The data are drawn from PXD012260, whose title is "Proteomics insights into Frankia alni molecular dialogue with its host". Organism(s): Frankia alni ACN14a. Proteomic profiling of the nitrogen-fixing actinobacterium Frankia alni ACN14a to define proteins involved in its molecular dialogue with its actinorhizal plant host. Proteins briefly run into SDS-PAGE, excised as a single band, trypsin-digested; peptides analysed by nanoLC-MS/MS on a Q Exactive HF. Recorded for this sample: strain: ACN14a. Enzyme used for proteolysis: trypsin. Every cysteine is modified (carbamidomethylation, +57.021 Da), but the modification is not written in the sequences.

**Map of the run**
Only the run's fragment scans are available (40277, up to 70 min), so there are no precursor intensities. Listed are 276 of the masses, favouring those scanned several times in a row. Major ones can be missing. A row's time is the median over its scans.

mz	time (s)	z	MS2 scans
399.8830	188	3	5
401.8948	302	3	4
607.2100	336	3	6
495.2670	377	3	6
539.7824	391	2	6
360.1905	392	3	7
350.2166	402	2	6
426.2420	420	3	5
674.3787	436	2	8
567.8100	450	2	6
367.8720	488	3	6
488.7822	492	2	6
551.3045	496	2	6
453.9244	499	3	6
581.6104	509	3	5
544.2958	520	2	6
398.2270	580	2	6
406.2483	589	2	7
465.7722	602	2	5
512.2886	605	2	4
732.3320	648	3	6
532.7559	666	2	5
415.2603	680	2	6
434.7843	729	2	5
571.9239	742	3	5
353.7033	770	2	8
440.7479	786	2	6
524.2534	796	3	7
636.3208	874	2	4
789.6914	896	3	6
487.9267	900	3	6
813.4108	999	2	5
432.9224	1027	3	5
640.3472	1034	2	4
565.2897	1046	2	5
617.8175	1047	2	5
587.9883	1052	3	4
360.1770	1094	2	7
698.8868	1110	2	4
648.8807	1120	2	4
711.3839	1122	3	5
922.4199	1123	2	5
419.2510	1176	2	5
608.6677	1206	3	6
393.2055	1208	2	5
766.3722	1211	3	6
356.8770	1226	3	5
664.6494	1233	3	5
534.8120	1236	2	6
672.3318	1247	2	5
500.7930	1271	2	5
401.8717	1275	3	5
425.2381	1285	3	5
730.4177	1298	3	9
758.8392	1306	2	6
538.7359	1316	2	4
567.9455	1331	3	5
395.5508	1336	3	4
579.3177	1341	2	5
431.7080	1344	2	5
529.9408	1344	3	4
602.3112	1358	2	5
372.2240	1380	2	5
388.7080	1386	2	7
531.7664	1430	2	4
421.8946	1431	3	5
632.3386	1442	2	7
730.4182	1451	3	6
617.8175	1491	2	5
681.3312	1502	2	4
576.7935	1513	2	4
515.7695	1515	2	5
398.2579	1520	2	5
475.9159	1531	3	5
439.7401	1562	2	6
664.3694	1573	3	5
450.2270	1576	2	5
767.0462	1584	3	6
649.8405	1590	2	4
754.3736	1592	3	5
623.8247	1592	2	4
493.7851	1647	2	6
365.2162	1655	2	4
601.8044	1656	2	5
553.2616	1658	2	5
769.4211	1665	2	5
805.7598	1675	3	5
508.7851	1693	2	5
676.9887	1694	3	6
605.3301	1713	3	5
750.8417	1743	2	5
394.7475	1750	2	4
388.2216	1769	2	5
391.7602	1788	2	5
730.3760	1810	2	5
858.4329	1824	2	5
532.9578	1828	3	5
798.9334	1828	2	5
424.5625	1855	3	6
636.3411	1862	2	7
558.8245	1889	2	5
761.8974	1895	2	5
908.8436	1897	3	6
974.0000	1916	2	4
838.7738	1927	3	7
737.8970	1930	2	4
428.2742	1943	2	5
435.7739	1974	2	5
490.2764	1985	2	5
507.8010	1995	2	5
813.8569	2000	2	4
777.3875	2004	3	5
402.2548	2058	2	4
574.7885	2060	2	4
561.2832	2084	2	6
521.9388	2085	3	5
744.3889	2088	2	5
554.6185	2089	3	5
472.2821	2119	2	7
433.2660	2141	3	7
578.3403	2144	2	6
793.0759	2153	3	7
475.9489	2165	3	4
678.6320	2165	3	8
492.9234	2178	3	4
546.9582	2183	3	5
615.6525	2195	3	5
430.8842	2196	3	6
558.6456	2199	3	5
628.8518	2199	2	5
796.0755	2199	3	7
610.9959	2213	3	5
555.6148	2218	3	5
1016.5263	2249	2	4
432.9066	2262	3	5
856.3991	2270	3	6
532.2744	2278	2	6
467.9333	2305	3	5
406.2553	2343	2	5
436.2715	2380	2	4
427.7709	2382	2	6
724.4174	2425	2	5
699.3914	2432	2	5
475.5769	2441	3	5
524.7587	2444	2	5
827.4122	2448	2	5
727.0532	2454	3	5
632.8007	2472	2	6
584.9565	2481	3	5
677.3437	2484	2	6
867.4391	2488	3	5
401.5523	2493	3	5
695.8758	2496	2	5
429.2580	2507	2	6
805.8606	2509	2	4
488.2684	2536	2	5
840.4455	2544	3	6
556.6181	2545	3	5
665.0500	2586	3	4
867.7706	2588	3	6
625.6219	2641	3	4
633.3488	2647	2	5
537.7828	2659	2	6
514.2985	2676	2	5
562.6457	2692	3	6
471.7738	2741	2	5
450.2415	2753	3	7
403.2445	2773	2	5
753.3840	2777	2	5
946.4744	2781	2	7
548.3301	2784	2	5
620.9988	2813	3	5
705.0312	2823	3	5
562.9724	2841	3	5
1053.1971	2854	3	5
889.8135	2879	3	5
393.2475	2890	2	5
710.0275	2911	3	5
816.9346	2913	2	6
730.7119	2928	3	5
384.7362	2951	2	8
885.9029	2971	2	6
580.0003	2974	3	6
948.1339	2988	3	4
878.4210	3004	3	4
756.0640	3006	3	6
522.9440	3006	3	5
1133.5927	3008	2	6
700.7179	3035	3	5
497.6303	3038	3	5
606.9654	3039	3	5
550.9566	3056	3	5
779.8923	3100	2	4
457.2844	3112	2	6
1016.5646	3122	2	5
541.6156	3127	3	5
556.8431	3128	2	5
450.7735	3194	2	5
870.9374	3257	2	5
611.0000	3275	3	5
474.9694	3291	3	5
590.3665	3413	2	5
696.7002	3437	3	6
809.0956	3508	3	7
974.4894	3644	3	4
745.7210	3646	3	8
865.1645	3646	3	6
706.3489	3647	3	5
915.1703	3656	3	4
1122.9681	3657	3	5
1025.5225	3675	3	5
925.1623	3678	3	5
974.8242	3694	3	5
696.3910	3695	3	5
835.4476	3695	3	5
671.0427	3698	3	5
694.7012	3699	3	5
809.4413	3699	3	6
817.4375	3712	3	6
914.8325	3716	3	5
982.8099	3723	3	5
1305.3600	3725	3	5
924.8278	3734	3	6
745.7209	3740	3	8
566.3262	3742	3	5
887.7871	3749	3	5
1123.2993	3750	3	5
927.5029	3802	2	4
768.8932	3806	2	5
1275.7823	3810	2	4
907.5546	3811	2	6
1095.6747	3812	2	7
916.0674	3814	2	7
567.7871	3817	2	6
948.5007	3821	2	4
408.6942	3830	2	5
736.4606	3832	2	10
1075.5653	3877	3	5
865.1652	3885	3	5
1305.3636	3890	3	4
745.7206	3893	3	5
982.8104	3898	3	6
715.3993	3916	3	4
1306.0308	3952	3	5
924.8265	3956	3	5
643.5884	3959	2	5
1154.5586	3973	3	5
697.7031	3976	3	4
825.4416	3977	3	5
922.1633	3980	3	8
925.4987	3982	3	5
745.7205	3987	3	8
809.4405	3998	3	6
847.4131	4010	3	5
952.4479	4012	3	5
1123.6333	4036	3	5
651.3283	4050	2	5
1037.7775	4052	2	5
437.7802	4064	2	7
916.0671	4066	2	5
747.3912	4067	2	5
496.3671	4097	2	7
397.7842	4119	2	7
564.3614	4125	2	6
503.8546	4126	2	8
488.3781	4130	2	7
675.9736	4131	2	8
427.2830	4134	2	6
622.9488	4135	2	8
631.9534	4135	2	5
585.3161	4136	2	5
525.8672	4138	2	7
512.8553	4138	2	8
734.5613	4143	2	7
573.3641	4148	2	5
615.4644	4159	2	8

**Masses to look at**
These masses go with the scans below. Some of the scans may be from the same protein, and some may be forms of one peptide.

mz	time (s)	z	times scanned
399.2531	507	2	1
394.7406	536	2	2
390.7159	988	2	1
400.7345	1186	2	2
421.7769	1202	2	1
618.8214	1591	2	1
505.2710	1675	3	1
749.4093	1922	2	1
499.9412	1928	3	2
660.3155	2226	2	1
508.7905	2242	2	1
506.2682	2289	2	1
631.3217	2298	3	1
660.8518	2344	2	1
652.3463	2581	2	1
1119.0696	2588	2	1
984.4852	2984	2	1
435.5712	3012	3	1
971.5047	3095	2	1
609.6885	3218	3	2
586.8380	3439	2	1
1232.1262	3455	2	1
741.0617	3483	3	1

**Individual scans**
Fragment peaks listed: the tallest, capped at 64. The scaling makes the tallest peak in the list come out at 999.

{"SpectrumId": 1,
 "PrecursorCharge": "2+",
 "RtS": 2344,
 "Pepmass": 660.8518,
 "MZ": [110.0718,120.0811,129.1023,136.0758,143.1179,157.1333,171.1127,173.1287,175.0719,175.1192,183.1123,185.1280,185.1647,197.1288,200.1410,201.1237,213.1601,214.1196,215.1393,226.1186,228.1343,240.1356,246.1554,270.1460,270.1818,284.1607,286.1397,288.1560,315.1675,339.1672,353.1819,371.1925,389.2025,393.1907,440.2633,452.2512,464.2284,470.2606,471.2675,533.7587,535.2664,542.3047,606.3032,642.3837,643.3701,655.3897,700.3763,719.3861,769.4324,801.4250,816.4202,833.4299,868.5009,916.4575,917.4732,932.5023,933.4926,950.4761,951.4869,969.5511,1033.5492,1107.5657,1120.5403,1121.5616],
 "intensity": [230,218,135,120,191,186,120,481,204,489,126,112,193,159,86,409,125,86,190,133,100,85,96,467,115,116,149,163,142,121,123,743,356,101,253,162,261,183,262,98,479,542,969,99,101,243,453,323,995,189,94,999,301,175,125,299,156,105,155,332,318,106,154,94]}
Best match: SSITVNLAAAM[+15.9949]AR
Reliability: 99%
Peaks accounted for: {"175.1192": "y1", "246.1554": "y2", "393.1907": "y3", "464.2284": "y4", "535.2664": "y5", "606.3032": "y6", "719.3861": "y7", "833.4299": "y8", "932.5023": "y9", "1033.5492": "y10", "175.0719": "b2", "288.1560": "b3", "389.2025": "b4", "471.2675": "y5-CH4SO", "542.3047": "y6-CH4SO", "655.3897": "y7-CH4SO", "769.4324": "y8-CH4SO", "868.5009": "y9-CH4SO", "969.5511": "y10-CH4SO", "270.1460": "b3-H2O", "371.1925": "b4-H2O", "470.2606": "b5-H2O", "157.1333": "internal LA-CO", "173.1287": "internal SI-CO", "183.1123": "internal SI-H2O", "185.1280": "internal LA", "197.1288": "internal IT-H2O", "200.1410": "internal NL-CO", "201.1237": "internal SI", "214.1196": "internal VN", "215.1393": "internal IT", "228.1343": "internal NL", "315.1675": "internal TVN"}

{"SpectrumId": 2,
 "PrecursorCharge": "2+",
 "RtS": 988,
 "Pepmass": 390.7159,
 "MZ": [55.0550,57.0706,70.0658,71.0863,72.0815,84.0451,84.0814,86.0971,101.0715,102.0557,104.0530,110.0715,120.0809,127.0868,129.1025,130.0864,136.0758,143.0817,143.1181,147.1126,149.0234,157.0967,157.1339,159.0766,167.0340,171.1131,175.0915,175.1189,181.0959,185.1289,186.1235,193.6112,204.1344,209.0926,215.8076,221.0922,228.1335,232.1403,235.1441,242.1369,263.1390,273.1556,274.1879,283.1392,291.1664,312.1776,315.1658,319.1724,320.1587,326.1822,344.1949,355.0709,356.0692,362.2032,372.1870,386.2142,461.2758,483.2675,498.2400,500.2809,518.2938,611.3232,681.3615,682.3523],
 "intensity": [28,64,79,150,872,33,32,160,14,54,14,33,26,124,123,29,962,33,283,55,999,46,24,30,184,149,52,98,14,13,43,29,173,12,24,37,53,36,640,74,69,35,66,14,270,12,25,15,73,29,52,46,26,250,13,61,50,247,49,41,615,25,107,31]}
Best match: VYGVASGK
Reliability: 99%
Peaks accounted for: {"147.1126": "y1", "204.1344": "y2", "291.1664": "y3", "362.2032": "y4", "461.2758": "y5", "518.2938": "y6", "681.3615": "y7", "263.1390": "b2", "320.1587": "b3", "129.1025": "y1-H2O", "130.0864": "y1-NH3", "186.1235": "y2-H2O", "273.1556": "y3-H2O", "344.1949": "y4-H2O", "500.2809": "y6-H2O", "235.1441": "a2", "143.1181": "internal VA-CO", "157.0967": "internal GV", "159.0766": "internal AS", "171.1131": "internal VA", "221.0922": "internal YG", "228.1335": "internal GVA", "315.1658": "internal GVAS", "72.0815": "V immonium", "84.0814": "K-NH3 immonium", "136.0758": "Y immonium"}

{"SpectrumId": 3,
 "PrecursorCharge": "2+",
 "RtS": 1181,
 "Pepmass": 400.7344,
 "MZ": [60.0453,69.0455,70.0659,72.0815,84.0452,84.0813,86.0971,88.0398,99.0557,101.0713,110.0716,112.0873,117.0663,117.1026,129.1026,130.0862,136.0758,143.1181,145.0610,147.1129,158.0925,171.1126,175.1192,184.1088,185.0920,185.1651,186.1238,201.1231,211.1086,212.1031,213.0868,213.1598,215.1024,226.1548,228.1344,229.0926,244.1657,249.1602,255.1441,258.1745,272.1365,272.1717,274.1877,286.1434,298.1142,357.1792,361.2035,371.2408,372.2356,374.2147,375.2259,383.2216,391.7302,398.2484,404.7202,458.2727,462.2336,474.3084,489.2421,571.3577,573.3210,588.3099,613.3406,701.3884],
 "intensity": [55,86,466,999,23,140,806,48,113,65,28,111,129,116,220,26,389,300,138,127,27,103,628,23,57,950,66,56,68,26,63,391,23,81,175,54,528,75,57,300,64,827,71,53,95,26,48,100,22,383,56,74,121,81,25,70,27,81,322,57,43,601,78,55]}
Best match: VLVDAQR
Reliability: 99%
Peaks accounted for: {"175.1192": "y1", "374.2147": "y3", "489.2421": "y4", "588.3099": "y5", "701.3884": "y6", "213.1598": "b2", "158.0925": "y1-NH3", "286.1434": "y5-NH3^2", "185.1651": "a2", "391.7302": "p-H2O^2", "215.1024": "internal VD", "72.0815": "V immonium", "84.0452": "Q-NH3 immonium", "86.0971": "L/I immonium", "88.0398": "D immonium", "101.0713": "Q immonium", "112.0873": "R-NH3 immonium"}

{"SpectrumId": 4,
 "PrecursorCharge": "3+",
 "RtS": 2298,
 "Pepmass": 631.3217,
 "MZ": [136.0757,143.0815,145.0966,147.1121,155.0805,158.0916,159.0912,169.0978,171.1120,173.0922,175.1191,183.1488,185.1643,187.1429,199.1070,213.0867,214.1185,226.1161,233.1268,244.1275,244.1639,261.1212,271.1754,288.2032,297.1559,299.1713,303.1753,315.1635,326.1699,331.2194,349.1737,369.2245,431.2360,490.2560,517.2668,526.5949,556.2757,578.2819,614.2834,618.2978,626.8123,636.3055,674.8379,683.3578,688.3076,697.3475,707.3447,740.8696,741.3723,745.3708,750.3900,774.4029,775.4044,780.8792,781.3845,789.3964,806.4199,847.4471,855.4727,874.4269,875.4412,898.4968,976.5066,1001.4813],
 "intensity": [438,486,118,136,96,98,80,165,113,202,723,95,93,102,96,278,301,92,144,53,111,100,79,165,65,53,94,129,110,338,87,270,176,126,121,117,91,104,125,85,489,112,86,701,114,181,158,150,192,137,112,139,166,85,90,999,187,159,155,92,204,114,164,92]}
Best match: AAATPDLPMLVDNHDRR
Reliability: 99%
Peaks accounted for: {"175.1191": "y1", "331.2194": "y2", "697.3475": "y5", "349.1737": "y5^2", "578.2819": "y9^2", "626.8123": "y10^2", "683.3578": "y11^2", "740.8696": "y12^2", "789.3964": "y13^2", "875.4412": "y15^2", "143.0815": "b2", "214.1185": "b3", "315.1635": "b4", "158.0916": "y1-NH3", "618.2978": "y10-NH3^2", "674.8379": "y11-NH3^2", "780.8792": "y13-NH3^2", "297.1559": "b4-H2O", "145.0966": "internal AT-CO", "155.0805": "internal AT-H2O", "171.1120": "internal TP-CO", "173.0922": "internal AT", "199.1070": "internal TP", "213.0867": "internal PD", "244.1275": "internal AAT", "326.1699": "internal PDL", "556.2757": "internal PMLVD", "741.3723": "y12^2 isotope", "781.3845": "y13-NH3^2 isotope"}

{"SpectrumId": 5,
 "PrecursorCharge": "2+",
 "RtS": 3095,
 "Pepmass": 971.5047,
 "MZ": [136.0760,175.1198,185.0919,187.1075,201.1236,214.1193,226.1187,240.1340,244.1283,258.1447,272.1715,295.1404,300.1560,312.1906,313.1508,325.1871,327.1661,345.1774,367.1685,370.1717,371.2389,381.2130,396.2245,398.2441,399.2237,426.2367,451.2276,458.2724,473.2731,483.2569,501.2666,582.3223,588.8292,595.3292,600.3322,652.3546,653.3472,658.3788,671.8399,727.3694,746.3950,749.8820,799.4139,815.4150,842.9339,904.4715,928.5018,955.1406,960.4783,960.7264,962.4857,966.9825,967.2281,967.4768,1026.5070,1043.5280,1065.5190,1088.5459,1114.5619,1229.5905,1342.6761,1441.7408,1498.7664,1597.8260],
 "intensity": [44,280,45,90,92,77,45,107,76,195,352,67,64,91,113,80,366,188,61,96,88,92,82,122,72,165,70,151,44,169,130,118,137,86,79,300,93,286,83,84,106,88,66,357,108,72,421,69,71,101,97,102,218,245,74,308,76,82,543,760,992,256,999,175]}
Best match: SGLSVGVLDADIYGHSVPR
Reliability: 99%
Peaks accounted for: {"175.1198": "y1", "272.1715": "y2", "371.2389": "y3", "458.2724": "y4", "595.3292": "y5", "652.3546": "y6", "815.4150": "y7", "928.5018": "y8", "1043.5280": "y9", "1114.5619": "y10", "1229.5905": "y11", "1342.6761": "y12", "671.8399": "y12^2", "1441.7408": "y13", "1498.7664": "y14", "749.8820": "y14^2", "1597.8260": "y15", "799.4139": "y15^2", "842.9339": "y16^2", "258.1447": "b3", "345.1774": "b4", "501.2666": "b6", "600.3322": "b7", "1026.5070": "y9-NH3", "240.1340": "b3-H2O", "327.1661": "b4-H2O", "426.2367": "b5-H2O", "483.2569": "b6-H2O", "582.3223": "b7-H2O", "473.2731": "a6", "187.1075": "internal SV", "201.1236": "internal LS", "226.1187": "internal SVG-H2O", "244.1283": "internal SVG", "300.1560": "internal LDA", "399.2237": "internal VLDA", "136.0760": "Y immonium"}

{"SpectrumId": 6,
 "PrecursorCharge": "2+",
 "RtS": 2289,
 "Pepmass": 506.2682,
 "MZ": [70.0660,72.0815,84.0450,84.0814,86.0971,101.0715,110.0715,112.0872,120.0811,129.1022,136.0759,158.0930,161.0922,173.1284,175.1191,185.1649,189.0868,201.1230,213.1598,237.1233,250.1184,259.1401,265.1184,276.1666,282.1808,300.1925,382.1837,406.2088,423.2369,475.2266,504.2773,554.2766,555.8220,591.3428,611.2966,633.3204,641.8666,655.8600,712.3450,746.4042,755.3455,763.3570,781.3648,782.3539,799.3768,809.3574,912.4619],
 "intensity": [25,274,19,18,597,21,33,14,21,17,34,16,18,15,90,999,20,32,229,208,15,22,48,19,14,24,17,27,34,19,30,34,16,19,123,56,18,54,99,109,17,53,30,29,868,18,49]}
Best match: VISTGMFTR
Reliability: 99%
Peaks accounted for: {"175.1191": "y1", "276.1666": "y2", "423.2369": "y3", "554.2766": "y4", "611.2966": "y5", "712.3450": "y6", "799.3768": "y7", "912.4619": "y8", "213.1598": "b2", "300.1925": "b3", "158.0930": "y1-NH3", "259.1401": "y2-NH3", "406.2088": "y3-NH3", "781.3648": "y7-H2O", "782.3539": "y7-NH3", "282.1808": "b3-H2O", "185.1649": "a2", "161.0922": "internal ST-CO", "173.1284": "internal IS-CO", "189.0868": "internal ST", "201.1230": "internal IS", "72.0815": "V immonium", "86.0971": "L/I immonium", "112.0872": "R-NH3 immonium", "120.0811": "F immonium"}

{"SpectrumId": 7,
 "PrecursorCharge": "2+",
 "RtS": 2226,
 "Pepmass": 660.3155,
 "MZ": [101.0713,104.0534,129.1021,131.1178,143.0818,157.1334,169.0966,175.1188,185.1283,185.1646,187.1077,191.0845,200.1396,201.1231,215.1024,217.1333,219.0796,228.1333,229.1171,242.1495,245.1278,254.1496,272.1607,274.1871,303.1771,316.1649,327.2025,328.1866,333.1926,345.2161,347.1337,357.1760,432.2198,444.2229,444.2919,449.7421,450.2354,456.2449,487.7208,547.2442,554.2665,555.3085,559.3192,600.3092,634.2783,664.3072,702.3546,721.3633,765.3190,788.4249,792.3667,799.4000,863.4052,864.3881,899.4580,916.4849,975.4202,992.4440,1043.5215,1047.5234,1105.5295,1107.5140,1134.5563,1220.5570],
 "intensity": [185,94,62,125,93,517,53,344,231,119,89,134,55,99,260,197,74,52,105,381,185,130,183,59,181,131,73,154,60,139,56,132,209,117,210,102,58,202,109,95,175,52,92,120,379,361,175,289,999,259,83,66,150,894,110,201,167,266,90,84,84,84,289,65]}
Best match: VDLQVMSDEQR
Reliability: 99%
Peaks accounted for: {"175.1188": "y1", "303.1771": "y2", "432.2198": "y3", "547.2442": "y4", "634.2783": "y5", "765.3190": "y6", "864.3881": "y7", "992.4440": "y8", "1105.5295": "y9", "1220.5570": "y10", "215.1024": "b2", "328.1866": "b3", "456.2449": "b4", "555.3085": "b5", "975.4202": "y8-NH3", "487.7208": "y8-H2O^2", "187.1077": "a2", "191.0845": "internal MS-CO", "200.1396": "internal QV-CO", "201.1231": "internal DL-CO", "219.0796": "internal MS", "228.1333": "internal QV", "229.1171": "internal DL", "242.1495": "internal LQ", "357.1760": "internal DLQ", "101.0713": "Q immonium", "104.0534": "M immonium"}
Likely interfering peptide: AISMQQTDGLVR, 2+, precursor 659.84. Ions: b2 185.1283, b3 272.1607, y2 274.1871, y4 444.2919, y5 559.3192, y7 788.4249, y8 916.4849, y9 1047.5234, y10 1134.5563

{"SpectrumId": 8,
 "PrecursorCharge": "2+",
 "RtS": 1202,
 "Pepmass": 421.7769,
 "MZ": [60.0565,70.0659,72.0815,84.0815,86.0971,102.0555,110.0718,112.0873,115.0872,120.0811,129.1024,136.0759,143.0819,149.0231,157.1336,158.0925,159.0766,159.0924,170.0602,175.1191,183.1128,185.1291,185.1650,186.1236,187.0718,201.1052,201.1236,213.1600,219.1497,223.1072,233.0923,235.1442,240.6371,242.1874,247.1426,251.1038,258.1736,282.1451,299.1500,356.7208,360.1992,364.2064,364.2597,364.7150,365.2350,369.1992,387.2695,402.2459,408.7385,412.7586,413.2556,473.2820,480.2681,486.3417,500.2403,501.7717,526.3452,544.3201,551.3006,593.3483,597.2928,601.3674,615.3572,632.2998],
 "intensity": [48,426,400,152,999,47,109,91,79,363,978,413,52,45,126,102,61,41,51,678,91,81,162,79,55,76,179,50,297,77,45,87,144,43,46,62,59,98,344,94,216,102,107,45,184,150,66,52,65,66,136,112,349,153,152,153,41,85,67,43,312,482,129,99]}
Best match: IKDVVIR
Reliability: 50%
Competing matches: LKDVIVR (30%)
More than one peptide fits the precursor and some of the fragments.
Fragments explained for the first candidate: {"175.1191": "y1", "387.2695": "y3", "486.3417": "y4", "601.3674": "y5", "365.2350": "y6^2", "242.1874": "b2", "158.0925": "y1-NH3", "356.7208": "y6-NH3^2", "72.0815": "V immonium", "84.0815": "K-NH3 immonium", "86.0971": "L/I immonium", "112.0873": "R-NH3 immonium"}

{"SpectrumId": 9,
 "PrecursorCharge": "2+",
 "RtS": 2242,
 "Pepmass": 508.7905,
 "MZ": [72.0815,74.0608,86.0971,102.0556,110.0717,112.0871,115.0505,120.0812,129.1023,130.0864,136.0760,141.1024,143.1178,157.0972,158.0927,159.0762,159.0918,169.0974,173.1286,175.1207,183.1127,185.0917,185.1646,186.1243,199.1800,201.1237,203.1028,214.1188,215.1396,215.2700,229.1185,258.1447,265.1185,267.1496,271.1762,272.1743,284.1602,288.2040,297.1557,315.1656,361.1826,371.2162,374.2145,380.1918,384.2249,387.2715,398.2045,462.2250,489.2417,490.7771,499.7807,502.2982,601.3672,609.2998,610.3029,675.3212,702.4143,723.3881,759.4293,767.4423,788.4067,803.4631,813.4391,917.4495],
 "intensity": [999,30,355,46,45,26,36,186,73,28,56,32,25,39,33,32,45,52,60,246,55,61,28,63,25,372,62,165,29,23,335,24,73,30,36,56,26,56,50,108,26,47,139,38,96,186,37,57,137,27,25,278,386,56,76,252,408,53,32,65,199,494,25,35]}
Best match: GGVTTVDVLR
Reliability: 99%
Peaks accounted for: {"175.1207": "y1", "288.2040": "y2", "387.2715": "y3", "502.2982": "y4", "601.3672": "y5", "702.4143": "y6", "803.4631": "y7", "115.0505": "b2", "214.1188": "b3", "315.1656": "b4", "158.0927": "y1-NH3", "271.1762": "y2-NH3", "297.1557": "b4-H2O", "398.2045": "b5-H2O", "186.1243": "a3", "499.7807": "p-H2O^2", "129.1023": "internal GV-CO", "157.0972": "internal GV", "173.1286": "internal VT-CO", "183.1127": "internal VT-H2O", "185.0917": "internal TT-H2O", "201.1237": "internal VT", "203.1028": "internal TT", "258.1447": "internal GVT", "72.0815": "V immonium", "74.0608": "T immonium", "86.0971": "L/I immonium", "112.0871": "R-NH3 immonium"}

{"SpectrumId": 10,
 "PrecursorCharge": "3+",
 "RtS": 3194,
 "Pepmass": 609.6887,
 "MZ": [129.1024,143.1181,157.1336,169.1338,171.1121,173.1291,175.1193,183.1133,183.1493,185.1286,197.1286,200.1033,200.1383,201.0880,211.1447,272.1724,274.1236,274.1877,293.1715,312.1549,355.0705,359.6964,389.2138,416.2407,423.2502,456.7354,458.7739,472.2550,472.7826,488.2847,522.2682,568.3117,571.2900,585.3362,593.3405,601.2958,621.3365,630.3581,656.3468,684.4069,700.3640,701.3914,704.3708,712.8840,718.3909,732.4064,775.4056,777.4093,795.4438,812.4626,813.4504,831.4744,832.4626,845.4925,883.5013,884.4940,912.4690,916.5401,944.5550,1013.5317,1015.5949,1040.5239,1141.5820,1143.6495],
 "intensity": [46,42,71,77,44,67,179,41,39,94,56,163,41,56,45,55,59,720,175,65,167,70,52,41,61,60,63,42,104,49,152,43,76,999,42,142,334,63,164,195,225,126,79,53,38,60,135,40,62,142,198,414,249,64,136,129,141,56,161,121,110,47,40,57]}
Best match: VLGHDVPLLAQVPVDVR
Reliability: 99%
Peaks accounted for: {"175.1193": "y1", "274.1877": "y2", "389.2138": "y3", "488.2847": "y4", "585.3362": "y5", "293.1715": "y5^2", "684.4069": "y6", "812.4626": "y7", "883.5013": "y8", "522.2682": "b5", "621.3365": "b6", "718.3909": "b7", "359.6964": "b7^2", "831.4744": "b8", "416.2407": "b8^2", "944.5550": "b9", "472.7826": "b9^2", "1015.5949": "b10", "1143.6495": "b11", "568.3117": "y5-NH3", "795.4438": "y7-NH3", "593.3405": "a6", "143.1181": "internal LG-CO", "157.1336": "internal LA-CO", "169.1338": "internal VP-CO", "171.1121": "internal LG", "183.1493": "internal PL-CO", "185.1286": "internal LA", "197.1286": "internal VP", "200.1033": "internal AQ", "211.1447": "internal PL", "312.1549": "internal DVP"}

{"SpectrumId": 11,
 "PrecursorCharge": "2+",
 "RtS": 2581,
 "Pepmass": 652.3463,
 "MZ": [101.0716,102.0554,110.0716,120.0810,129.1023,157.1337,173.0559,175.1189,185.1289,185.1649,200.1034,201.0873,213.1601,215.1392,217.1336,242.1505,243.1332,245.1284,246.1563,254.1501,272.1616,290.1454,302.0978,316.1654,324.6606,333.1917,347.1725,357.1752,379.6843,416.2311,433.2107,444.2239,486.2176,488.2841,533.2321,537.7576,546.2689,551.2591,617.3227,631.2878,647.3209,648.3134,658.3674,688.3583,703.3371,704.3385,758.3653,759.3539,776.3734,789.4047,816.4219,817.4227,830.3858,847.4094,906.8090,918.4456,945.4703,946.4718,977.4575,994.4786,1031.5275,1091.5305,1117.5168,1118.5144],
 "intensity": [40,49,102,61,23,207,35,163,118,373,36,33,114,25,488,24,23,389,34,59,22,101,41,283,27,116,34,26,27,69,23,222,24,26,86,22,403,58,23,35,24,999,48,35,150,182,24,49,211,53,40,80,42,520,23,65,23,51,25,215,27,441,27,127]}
Best match: VIPFAQPGSMTR
Reliability: 99%
Peaks accounted for: {"175.1189": "y1", "551.2591": "y5", "648.3134": "y6", "324.6606": "y6^2", "776.3734": "y7", "847.4094": "y8", "994.4786": "y9", "1091.5305": "y10", "546.2689": "y10^2", "213.1601": "b2", "631.2878": "y6-NH3", "758.3653": "y7-H2O", "379.6843": "y7-H2O^2", "830.3858": "y8-NH3", "977.4575": "y9-NH3", "537.7576": "y10-NH3^2", "185.1649": "a2", "200.1034": "internal AQ", "217.1336": "internal PF-CO", "245.1284": "internal PF", "316.1654": "internal PFA", "347.1725": "internal FAQ", "444.2239": "internal PFAQ", "101.0716": "Q immonium", "120.0810": "F immonium"}

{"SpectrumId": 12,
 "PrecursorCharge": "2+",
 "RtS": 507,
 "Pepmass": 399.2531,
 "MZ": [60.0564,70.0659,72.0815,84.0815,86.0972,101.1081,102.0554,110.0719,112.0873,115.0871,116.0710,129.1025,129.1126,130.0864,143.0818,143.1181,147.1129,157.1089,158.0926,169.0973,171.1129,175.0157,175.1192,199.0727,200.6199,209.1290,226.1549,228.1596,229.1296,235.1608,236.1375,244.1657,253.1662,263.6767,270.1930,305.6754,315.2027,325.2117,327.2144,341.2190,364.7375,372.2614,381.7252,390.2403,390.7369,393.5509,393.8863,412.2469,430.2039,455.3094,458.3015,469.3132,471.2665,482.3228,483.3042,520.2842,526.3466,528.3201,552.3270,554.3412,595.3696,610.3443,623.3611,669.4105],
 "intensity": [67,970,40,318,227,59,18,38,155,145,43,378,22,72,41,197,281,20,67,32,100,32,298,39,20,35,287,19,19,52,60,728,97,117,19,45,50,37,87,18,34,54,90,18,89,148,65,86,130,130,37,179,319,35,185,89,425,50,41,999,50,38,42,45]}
Best match: LRGGVAPK
Reliability: 99%
Peaks accounted for: {"147.1129": "y1", "244.1657": "y2", "315.2027": "y3", "528.3201": "y6", "270.1930": "b2", "327.2144": "b3", "483.3042": "b5", "554.3412": "b6", "129.1025": "y1-H2O", "130.0864": "y1-NH3", "226.1549": "y2-H2O", "253.1662": "b2-NH3", "455.3094": "a5", "526.3466": "a6", "390.7369": "p-NH3^2", "143.1181": "internal VA-CO", "169.0973": "internal AP", "171.1129": "internal VA", "70.0659": "P immonium", "72.0815": "V immonium", "84.0815": "K-NH3 immonium", "86.0972": "L/I immonium", "101.1081": "K immonium", "112.0873": "R-NH3 immonium", "129.1126": "R immonium"}

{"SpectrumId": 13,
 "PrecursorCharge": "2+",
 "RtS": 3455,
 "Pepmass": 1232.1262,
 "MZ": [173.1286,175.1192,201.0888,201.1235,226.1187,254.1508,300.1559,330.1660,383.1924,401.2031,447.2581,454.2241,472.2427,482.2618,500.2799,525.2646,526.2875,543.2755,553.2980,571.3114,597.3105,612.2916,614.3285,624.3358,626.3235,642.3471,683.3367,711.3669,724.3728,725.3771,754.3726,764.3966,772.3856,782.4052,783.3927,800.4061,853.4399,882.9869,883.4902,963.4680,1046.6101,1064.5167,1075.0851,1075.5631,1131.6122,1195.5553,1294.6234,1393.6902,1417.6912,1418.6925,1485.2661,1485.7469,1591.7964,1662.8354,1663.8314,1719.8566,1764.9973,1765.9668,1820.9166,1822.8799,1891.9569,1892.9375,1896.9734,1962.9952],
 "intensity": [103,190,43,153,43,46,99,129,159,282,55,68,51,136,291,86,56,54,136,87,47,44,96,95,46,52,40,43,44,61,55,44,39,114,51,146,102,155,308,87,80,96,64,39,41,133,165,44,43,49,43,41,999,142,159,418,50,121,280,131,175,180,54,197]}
Best match: TVEAVAATGAPTVVMTYWNPIDR selected as M+1
Reliability: 99%
Peaks accounted for: {"175.1192": "y1", "614.3285": "y5", "963.4680": "y7", "1064.5167": "y8", "1195.5553": "y9", "1294.6234": "y10", "1393.6902": "y11", "1591.7964": "y13", "1719.8566": "y15", "1820.9166": "y16", "1891.9569": "y17", "201.1235": "b2", "330.1660": "b3", "401.2031": "b4", "500.2799": "b5", "571.3114": "b6", "642.3471": "b7", "800.4061": "b9", "1662.8354": "b17", "383.1924": "b4-H2O", "482.2618": "b5-H2O", "553.2980": "b6-H2O", "624.3358": "b7-H2O", "725.3771": "b8-H2O", "782.4052": "b9-H2O", "853.4399": "b10-H2O", "173.1286": "a2", "201.0888": "internal EA", "226.1187": "internal GAP", "300.1559": "internal VEA", "1663.8314": "b17 isotope"}

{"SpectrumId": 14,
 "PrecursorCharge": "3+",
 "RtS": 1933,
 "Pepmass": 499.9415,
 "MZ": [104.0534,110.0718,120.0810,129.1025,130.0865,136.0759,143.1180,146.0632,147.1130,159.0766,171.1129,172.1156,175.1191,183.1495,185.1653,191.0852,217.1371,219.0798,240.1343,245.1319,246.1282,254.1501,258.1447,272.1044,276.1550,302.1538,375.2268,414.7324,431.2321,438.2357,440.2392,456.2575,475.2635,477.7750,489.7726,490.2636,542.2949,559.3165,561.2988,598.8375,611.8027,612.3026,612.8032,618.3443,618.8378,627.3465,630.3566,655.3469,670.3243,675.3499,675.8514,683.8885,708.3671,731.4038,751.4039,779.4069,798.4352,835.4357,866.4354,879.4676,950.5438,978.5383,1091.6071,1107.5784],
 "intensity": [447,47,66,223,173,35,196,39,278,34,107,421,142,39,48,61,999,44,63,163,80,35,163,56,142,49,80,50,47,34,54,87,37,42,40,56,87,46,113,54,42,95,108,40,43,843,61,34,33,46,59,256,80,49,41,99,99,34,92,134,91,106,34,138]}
Best match: MLGIERPPTQVEK
Reliability: 99%
Peaks accounted for: {"147.1130": "y1", "276.1550": "y2", "375.2268": "y3", "798.4352": "y7", "477.7750": "y8^2", "542.2949": "y9^2", "598.8375": "y10^2", "627.3465": "y11^2", "683.8885": "y12^2", "245.1319": "b2", "302.1538": "b3", "129.1025": "y1-H2O", "130.0865": "y1-NH3", "258.1447": "y2-H2O", "618.3443": "y11-H2O^2", "618.8378": "y11-NH3^2", "217.1371": "a2", "143.1180": "internal LG-CO", "171.1129": "internal LG", "456.2575": "internal GIER", "104.0534": "M immonium"}
Likely interfering peptide: MSAFADTVR, 2+, precursor 499.24. Ions: y1 175.1191, b2 219.0798, y4 490.2636, y5 561.2988, y6 708.3671, y7 779.4069, y8 866.4354

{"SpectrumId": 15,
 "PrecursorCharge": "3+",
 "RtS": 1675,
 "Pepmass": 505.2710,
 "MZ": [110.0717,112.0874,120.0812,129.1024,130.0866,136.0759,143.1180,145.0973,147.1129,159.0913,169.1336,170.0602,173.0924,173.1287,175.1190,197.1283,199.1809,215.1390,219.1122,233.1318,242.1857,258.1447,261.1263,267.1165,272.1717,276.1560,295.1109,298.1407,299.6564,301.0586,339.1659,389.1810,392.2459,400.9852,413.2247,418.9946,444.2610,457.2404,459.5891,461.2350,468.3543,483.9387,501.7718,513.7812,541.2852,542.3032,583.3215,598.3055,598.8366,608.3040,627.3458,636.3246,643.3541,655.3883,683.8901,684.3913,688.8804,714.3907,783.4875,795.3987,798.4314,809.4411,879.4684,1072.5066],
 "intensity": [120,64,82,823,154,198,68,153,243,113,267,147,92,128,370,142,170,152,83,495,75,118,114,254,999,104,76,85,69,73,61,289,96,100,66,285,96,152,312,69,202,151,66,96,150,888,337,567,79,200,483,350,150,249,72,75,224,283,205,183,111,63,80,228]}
Against scan 14, this peptide measures about 15.99 Da heavier. Shared peaks include scan 14's y1, y2, y7, y10^2, y11^2 and y12^2. Moved by the same mass: that scan's b2 to 261.1263.
Best match: M[+15.9949]LGIERPPTQVEK
Reliability: 99%
Peaks accounted for: {"147.1129": "y1", "276.1560": "y2", "798.4314": "y7", "598.8366": "y10^2", "627.3458": "y11^2", "683.8901": "y12^2", "261.1263": "b2", "129.1024": "y1-H2O", "130.0866": "y1-NH3", "258.1447": "y2-H2O", "197.1283": "b2-CH4SO", "413.2247": "b4-H2O", "233.1318": "a2", "483.9387": "p-CH4SO^3", "112.0874": "R-NH3 immonium", "684.3913": "y12^2 isotope"}
Likely interfering peptide: LLKLPAAQR, 2+, precursor 505.33. Ions: y1 175.1190, b4 468.3543, y5 542.3032, y6 655.3883, y7 783.4875

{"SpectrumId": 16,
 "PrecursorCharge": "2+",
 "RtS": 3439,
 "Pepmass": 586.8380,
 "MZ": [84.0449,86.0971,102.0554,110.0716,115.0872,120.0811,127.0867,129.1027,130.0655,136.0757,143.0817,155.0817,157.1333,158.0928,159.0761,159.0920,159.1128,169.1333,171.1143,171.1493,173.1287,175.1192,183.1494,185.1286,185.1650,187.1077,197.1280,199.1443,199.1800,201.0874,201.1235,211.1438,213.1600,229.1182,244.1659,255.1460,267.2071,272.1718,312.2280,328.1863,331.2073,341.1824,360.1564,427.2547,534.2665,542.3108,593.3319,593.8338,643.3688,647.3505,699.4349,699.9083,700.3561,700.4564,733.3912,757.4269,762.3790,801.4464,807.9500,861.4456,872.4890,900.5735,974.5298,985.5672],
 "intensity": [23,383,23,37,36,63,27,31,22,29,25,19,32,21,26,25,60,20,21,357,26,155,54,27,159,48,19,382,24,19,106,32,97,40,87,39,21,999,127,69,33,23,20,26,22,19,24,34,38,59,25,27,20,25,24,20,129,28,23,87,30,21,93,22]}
Best match: VVLVDIFDPR
Reliability: 99%
Peaks accounted for: {"175.1192": "y1", "272.1718": "y2", "534.2665": "y4", "647.3505": "y5", "762.3790": "y6", "861.4456": "y7", "974.5298": "y8", "199.1443": "b2", "312.2280": "b3", "158.0928": "y1-NH3", "255.1460": "y2-NH3", "171.1493": "a2", "185.1650": "internal VL-CO", "201.1235": "internal DI-CO", "213.1600": "internal VL", "229.1182": "internal DI", "328.1863": "internal LVD", "360.1564": "internal FDP", "427.2547": "internal VLVD", "86.0971": "L/I immonium", "120.0811": "F immonium"}
Likely interfering peptide: SVLAEILDGVR, 2+, precursor 586.34. Ions: b2 187.1077, y3 331.2073, y7 801.4464, y8 872.4890, y9 985.5672

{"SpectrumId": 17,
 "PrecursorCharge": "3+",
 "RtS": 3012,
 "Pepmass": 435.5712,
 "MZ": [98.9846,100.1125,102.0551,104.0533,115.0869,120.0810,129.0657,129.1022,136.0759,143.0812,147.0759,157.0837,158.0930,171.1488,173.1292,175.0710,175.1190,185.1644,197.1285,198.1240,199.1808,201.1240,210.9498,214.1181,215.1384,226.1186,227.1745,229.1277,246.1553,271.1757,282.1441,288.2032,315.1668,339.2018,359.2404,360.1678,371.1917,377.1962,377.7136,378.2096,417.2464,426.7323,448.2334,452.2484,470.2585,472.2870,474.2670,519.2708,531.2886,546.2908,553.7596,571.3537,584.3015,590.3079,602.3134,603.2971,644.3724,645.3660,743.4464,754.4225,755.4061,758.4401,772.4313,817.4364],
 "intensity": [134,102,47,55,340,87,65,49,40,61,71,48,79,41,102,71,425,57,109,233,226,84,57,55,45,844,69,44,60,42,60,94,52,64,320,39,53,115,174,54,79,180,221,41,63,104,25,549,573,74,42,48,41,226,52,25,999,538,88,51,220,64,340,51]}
Compared with scan 1, the neutral mass is about 16.00 Da lighter. The peaks in common include scan 1's b2, y1 and y2. Shifted by that mass: that scan's y3 to 377.1962, y4 to 448.2334, y5 to 519.2708, y6 to 590.3079, y8 to 817.4364.
Best match: SSITVNLAAAMAR
Reliability: 99%
Peaks accounted for: {"175.1190": "y1", "246.1553": "y2", "377.1962": "y3", "448.2334": "y4", "519.2708": "y5", "590.3079": "y6", "817.4364": "y8", "175.0710": "b2", "602.3134": "b6", "158.0930": "y1-NH3", "229.1277": "y2-NH3", "360.1678": "y3-NH3", "371.1917": "b4-H2O", "470.2585": "b5-H2O", "584.3015": "b6-H2O", "147.0759": "a2", "214.1181": "internal AAA", "315.1668": "internal TVN", "104.0533": "M immonium"}

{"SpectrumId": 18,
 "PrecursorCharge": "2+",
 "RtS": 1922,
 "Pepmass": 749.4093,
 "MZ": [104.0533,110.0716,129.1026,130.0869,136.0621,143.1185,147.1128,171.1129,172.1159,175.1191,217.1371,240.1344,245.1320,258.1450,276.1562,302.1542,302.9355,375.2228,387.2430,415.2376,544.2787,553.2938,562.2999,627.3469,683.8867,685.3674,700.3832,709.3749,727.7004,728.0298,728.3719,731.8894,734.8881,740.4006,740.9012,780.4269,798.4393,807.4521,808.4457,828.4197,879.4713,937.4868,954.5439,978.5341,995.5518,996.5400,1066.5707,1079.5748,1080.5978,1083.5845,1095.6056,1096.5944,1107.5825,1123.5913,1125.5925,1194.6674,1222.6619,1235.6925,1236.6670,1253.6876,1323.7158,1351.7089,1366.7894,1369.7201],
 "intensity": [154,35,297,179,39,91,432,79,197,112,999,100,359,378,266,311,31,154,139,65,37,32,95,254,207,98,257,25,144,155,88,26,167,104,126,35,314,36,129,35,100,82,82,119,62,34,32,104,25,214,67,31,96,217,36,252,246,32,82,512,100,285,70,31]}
The same neutral mass as scan 14, in a different charge state and at about the same time. Recurring here: that scan's b2, b3, y1, y2, y3, y7, y11^2 and y12^2.
Best match: MLGIERPPTQVEK
Reliability: 99%
Peaks accounted for: {"147.1128": "y1", "276.1562": "y2", "375.2228": "y3", "798.4393": "y7", "954.5439": "y8", "1083.5845": "y9", "1253.6876": "y11", "627.3469": "y11^2", "683.8867": "y12^2", "245.1320": "b2", "302.1542": "b3", "415.2376": "b4", "544.2787": "b5", "700.3832": "b6", "1123.5913": "b10", "562.2999": "b10^2", "1222.6619": "b11", "1351.7089": "b12", "129.1026": "y1-H2O", "130.0869": "y1-NH3", "258.1450": "y2-H2O", "780.4269": "y7-H2O", "1235.6925": "y11-H2O", "1236.6670": "y11-NH3", "553.2938": "b10-H2O^2", "217.1371": "a2", "387.2430": "a4", "1095.6056": "a10", "1194.6674": "a11", "1323.7158": "a12", "740.4006": "p-H2O^2", "740.9012": "p-NH3^2", "143.1185": "internal LG-CO", "171.1129": "internal LG", "104.0533": "M immonium"}

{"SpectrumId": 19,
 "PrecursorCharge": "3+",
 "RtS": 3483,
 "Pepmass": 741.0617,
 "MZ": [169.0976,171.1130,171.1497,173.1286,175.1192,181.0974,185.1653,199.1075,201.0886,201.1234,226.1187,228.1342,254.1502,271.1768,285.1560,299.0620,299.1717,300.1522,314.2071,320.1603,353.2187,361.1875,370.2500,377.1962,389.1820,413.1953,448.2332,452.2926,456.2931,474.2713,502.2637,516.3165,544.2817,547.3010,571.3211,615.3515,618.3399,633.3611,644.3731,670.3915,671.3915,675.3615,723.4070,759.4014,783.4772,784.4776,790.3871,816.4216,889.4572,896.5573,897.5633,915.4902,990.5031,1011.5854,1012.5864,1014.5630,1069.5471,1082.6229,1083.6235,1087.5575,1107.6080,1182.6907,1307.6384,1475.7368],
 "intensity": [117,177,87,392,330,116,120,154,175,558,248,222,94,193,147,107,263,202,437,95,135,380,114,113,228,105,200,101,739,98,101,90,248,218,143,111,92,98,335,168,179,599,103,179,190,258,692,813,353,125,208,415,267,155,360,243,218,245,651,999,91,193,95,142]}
Best match: SLLVGYLPAGYPTVDGAVAAMR
Reliability: 99%
Peaks accounted for: {"175.1192": "y1", "377.1962": "y3", "448.2332": "y4", "547.3010": "y5", "618.3399": "y6", "675.3615": "y7", "790.3871": "y8", "889.4572": "y9", "990.5031": "y10", "1087.5575": "y11", "544.2817": "y11^2", "1307.6384": "y13", "1475.7368": "y15", "201.1234": "b2", "314.2071": "b3", "633.3611": "b6", "1069.5471": "y11-H2O", "615.3515": "b6-H2O", "173.1286": "a2", "226.1187": "internal PAG", "228.1342": "internal GAV", "299.1717": "internal GAVA", "320.1603": "internal VGY", "389.1820": "internal PAGY"}

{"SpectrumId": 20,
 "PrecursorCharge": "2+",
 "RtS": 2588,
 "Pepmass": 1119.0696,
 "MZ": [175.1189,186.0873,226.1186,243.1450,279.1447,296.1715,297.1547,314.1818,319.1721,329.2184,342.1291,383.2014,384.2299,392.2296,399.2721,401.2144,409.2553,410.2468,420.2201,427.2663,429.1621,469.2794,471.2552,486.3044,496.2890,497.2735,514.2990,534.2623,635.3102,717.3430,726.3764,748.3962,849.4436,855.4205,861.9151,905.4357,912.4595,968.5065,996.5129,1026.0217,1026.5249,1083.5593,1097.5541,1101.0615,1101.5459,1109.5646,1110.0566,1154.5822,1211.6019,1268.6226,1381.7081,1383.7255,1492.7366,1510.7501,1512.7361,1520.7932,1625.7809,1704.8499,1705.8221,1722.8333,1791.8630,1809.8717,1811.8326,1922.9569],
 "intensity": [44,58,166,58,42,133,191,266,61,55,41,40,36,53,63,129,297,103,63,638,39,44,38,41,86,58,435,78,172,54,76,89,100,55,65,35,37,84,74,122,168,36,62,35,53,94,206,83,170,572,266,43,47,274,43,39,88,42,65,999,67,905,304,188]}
Best match: ANKISPDELGGGTFTLTNTGSR selected as M+1
Reliability: 90%
Peaks accounted for: {"175.1189": "y1", "319.1721": "y3", "420.2201": "y4", "534.2623": "y5", "635.3102": "y6", "748.3962": "y7", "849.4436": "y8", "996.5129": "y9", "1097.5541": "y10", "1154.5822": "y11", "1211.6019": "y12", "1268.6226": "y13", "1381.7081": "y14", "1510.7501": "y15", "1625.7809": "y16", "1722.8333": "y17", "861.9151": "y17^2", "1809.8717": "y18", "905.4357": "y18^2", "1922.9569": "y19", "1026.0217": "y20^2", "186.0873": "b2", "314.1818": "b3", "427.2663": "b4", "514.2990": "b5", "726.3764": "b7", "855.4205": "b8", "968.5065": "b9", "1492.7366": "y15-H2O", "1791.8630": "y18-H2O", "296.1715": "b3-H2O", "297.1547": "b3-NH3", "409.2553": "b4-H2O", "496.2890": "b5-H2O", "497.2735": "b5-NH3", "399.2721": "a4", "486.3044": "a5", "1109.5646": "p-H2O^2", "1110.0566": "p-NH3^2", "243.1450": "internal NK", "329.2184": "internal KIS", "342.1291": "internal PDE", "429.1621": "internal SPDE", "1026.5249": "y20^2 isotope"}

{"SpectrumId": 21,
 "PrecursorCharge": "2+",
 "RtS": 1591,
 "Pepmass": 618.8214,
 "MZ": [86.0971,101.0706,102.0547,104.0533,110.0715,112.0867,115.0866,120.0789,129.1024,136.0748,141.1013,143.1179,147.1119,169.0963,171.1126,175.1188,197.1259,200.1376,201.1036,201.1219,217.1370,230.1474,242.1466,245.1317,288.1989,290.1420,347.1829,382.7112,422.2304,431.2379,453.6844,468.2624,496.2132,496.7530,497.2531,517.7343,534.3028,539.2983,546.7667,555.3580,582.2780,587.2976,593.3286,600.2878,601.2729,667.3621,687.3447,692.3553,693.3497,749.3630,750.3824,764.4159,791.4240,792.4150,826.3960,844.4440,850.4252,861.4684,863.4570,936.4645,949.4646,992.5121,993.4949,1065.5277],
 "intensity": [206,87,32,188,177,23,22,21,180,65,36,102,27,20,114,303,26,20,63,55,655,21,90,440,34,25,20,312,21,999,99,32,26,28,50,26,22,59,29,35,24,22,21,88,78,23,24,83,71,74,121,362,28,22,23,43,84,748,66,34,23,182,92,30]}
Best match: MIMPPQAHGVR
Reliability: 99%
Peaks accounted for: {"175.1188": "y1", "468.2624": "y4", "667.3621": "y6", "764.4159": "y7", "382.7112": "y7^2", "861.4684": "y8", "431.2379": "y8^2", "992.5121": "y9", "496.7530": "y9^2", "245.1317": "b2", "844.4440": "y8-NH3", "217.1370": "a2", "86.0971": "L/I immonium", "101.0706": "Q immonium", "104.0533": "M immonium", "110.0715": "H immonium", "112.0867": "R-NH3 immonium"}

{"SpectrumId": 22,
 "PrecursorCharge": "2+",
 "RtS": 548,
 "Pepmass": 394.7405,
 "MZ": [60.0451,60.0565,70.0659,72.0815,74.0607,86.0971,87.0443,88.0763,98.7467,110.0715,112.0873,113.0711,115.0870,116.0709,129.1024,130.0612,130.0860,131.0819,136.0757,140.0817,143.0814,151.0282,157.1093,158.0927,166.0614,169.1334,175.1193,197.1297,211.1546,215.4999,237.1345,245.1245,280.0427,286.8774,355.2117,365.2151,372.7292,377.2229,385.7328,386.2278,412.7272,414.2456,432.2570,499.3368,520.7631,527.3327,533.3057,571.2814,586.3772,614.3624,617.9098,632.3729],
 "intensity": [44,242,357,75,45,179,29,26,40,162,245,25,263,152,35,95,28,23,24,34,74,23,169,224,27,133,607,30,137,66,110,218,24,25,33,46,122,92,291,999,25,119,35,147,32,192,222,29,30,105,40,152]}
Best match: RVTGISR
Reliability: 99%
Peaks accounted for: {"175.1193": "y1", "432.2570": "y4", "533.3057": "y5", "632.3729": "y6", "414.2456": "b4", "527.3327": "b5", "614.3624": "b6", "157.1093": "y1-H2O", "158.0927": "y1-NH3", "245.1245": "y2-NH3", "499.3368": "a5", "385.7328": "p-H2O^2", "386.2278": "p-NH3^2", "60.0451": "S immonium", "72.0815": "V immonium", "74.0607": "T immonium", "86.0971": "L/I immonium", "112.0873": "R-NH3 immonium"}

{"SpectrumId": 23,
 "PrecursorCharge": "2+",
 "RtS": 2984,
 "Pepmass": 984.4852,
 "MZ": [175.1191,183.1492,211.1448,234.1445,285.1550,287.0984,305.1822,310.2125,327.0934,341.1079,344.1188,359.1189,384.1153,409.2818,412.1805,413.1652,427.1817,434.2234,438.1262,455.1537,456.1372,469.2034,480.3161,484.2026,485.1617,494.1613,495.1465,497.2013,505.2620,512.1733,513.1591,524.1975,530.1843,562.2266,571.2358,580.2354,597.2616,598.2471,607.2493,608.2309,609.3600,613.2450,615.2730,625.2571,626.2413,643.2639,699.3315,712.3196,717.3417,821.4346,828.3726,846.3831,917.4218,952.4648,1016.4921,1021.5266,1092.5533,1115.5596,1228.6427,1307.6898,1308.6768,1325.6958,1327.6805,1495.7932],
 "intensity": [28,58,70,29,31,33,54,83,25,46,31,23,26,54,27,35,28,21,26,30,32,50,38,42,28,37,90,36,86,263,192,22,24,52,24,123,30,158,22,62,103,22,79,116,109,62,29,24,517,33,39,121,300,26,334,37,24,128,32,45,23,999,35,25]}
Best match: EGGDNGLPLVVAEPDAEASK
Reliability: 99%
Peaks accounted for: {"234.1445": "y2", "305.1822": "y3", "434.2234": "y4", "505.2620": "y5", "717.3417": "y7", "846.3831": "y8", "917.4218": "y9", "1016.4921": "y10", "1115.5596": "y11", "1228.6427": "y12", "1325.6958": "y13", "1495.7932": "y15", "359.1189": "b4", "530.1843": "b6", "643.2639": "b7", "952.4648": "b10", "699.3315": "y7-H2O", "828.3726": "y8-H2O", "1307.6898": "y13-H2O", "1308.6768": "y13-NH3", "341.1079": "b4-H2O", "455.1537": "b5-H2O", "456.1372": "b5-NH3", "512.1733": "b6-H2O", "513.1591": "b6-NH3", "625.2571": "b7-H2O", "626.2413": "b7-NH3", "615.2730": "a7", "183.1492": "internal LP-CO", "211.1448": "internal LP", "285.1550": "internal NGL", "287.0984": "internal GDN", "310.2125": "internal PLV", "344.1188": "internal GGDN", "409.2818": "internal PLVV", "413.1652": "internal AEPD", "480.3161": "internal PLVVA", "484.2026": "internal PDAEA", "571.2358": "internal PDAEAS", "609.3600": "internal PLVVAE"}

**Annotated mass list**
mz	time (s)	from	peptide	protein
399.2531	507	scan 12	LRGGVAPK	Iron-sulfur cluster carrier protein (Q0RCW5)
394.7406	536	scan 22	RVTGISR	trpA
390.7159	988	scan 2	VYGVASGK	Iron-sulfur cluster carrier protein (Q0RCW5)
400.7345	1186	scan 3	VLVDAQR	trpA
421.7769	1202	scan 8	IKDVVIR (only a guess)	-
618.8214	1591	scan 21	MIMPPQAHGVR	Iron-sulfur cluster carrier protein (Q0RCW5)
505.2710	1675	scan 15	M[+15.9949]LGIERPPTQVEK	Iron-sulfur cluster carrier protein (Q0RCW5)
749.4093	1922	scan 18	MLGIERPPTQVEK	Iron-sulfur cluster carrier protein (Q0RCW5)
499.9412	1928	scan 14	MLGIERPPTQVEK	Iron-sulfur cluster carrier protein (Q0RCW5)
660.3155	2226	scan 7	VDLQVMSDEQR	Iron-sulfur cluster carrier protein (Q0RCW5)
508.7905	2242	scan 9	GGVTTVDVLR	trpA
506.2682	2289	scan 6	VISTGMFTR	Iron-sulfur cluster carrier protein (Q0RCW5)
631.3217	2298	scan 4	AAATPDLPMLVDNHDRR	Cyclohexanecarboxylate-CoA ligase (Q0RKC1)
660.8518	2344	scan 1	SSITVNLAAAM[+15.9949]AR	Iron-sulfur cluster carrier protein (Q0RCW5)
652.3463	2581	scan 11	VIPFAQPGSMTR	Iron-sulfur cluster carrier protein (Q0RCW5)
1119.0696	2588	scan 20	ANKISPDELGGGTFTLTNTGSR selected as M+1	sucB
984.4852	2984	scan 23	EGGDNGLPLVVAEPDAEASK	Iron-sulfur cluster carrier protein (Q0RCW5)
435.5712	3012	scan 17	SSITVNLAAAMAR	Iron-sulfur cluster carrier protein (Q0RCW5)
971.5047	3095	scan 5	SGLSVGVLDADIYGHSVPR	Iron-sulfur cluster carrier protein (Q0RCW5)
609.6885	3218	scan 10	VLGHDVPLLAQVPVDVR	Iron-sulfur cluster carrier protein (Q0RCW5)
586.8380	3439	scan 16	VVLVDIFDPR	Cyclohexanecarboxylate-CoA ligase (Q0RKC1)
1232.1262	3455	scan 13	TVEAVAATGAPTVVMTYWNPIDR selected as M+1	trpA
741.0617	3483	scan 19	SLLVGYLPAGYPTVDGAVAAMR	trpA

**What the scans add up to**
- Scans 1, 2, 5, 6, 7, 10, 11, 12, 14, 15, 17, 18, 21 and 23: 11 peptides of Iron-sulfur cluster carrier protein (FRAAL6085, Q0RCW5). These scans cover residues 80-90, 97-124, 130-194, 314-330 and 333-352 of its 380 residues.
- Scans 3, 9, 13, 19 and 22: 5 peptides of Tryptophan synthase alpha chain (trpA, Q0RFY1). These scans cover residues 18-39, 75-107, 164-170 and 238-244 of its 275 residues.
- Scans 4 and 16: 2 peptides of Cyclohexanecarboxylate-CoA ligase (FRAAL3393, Q0RKC1). These scans cover residues 19-35 and 258-267 of its 550 residues.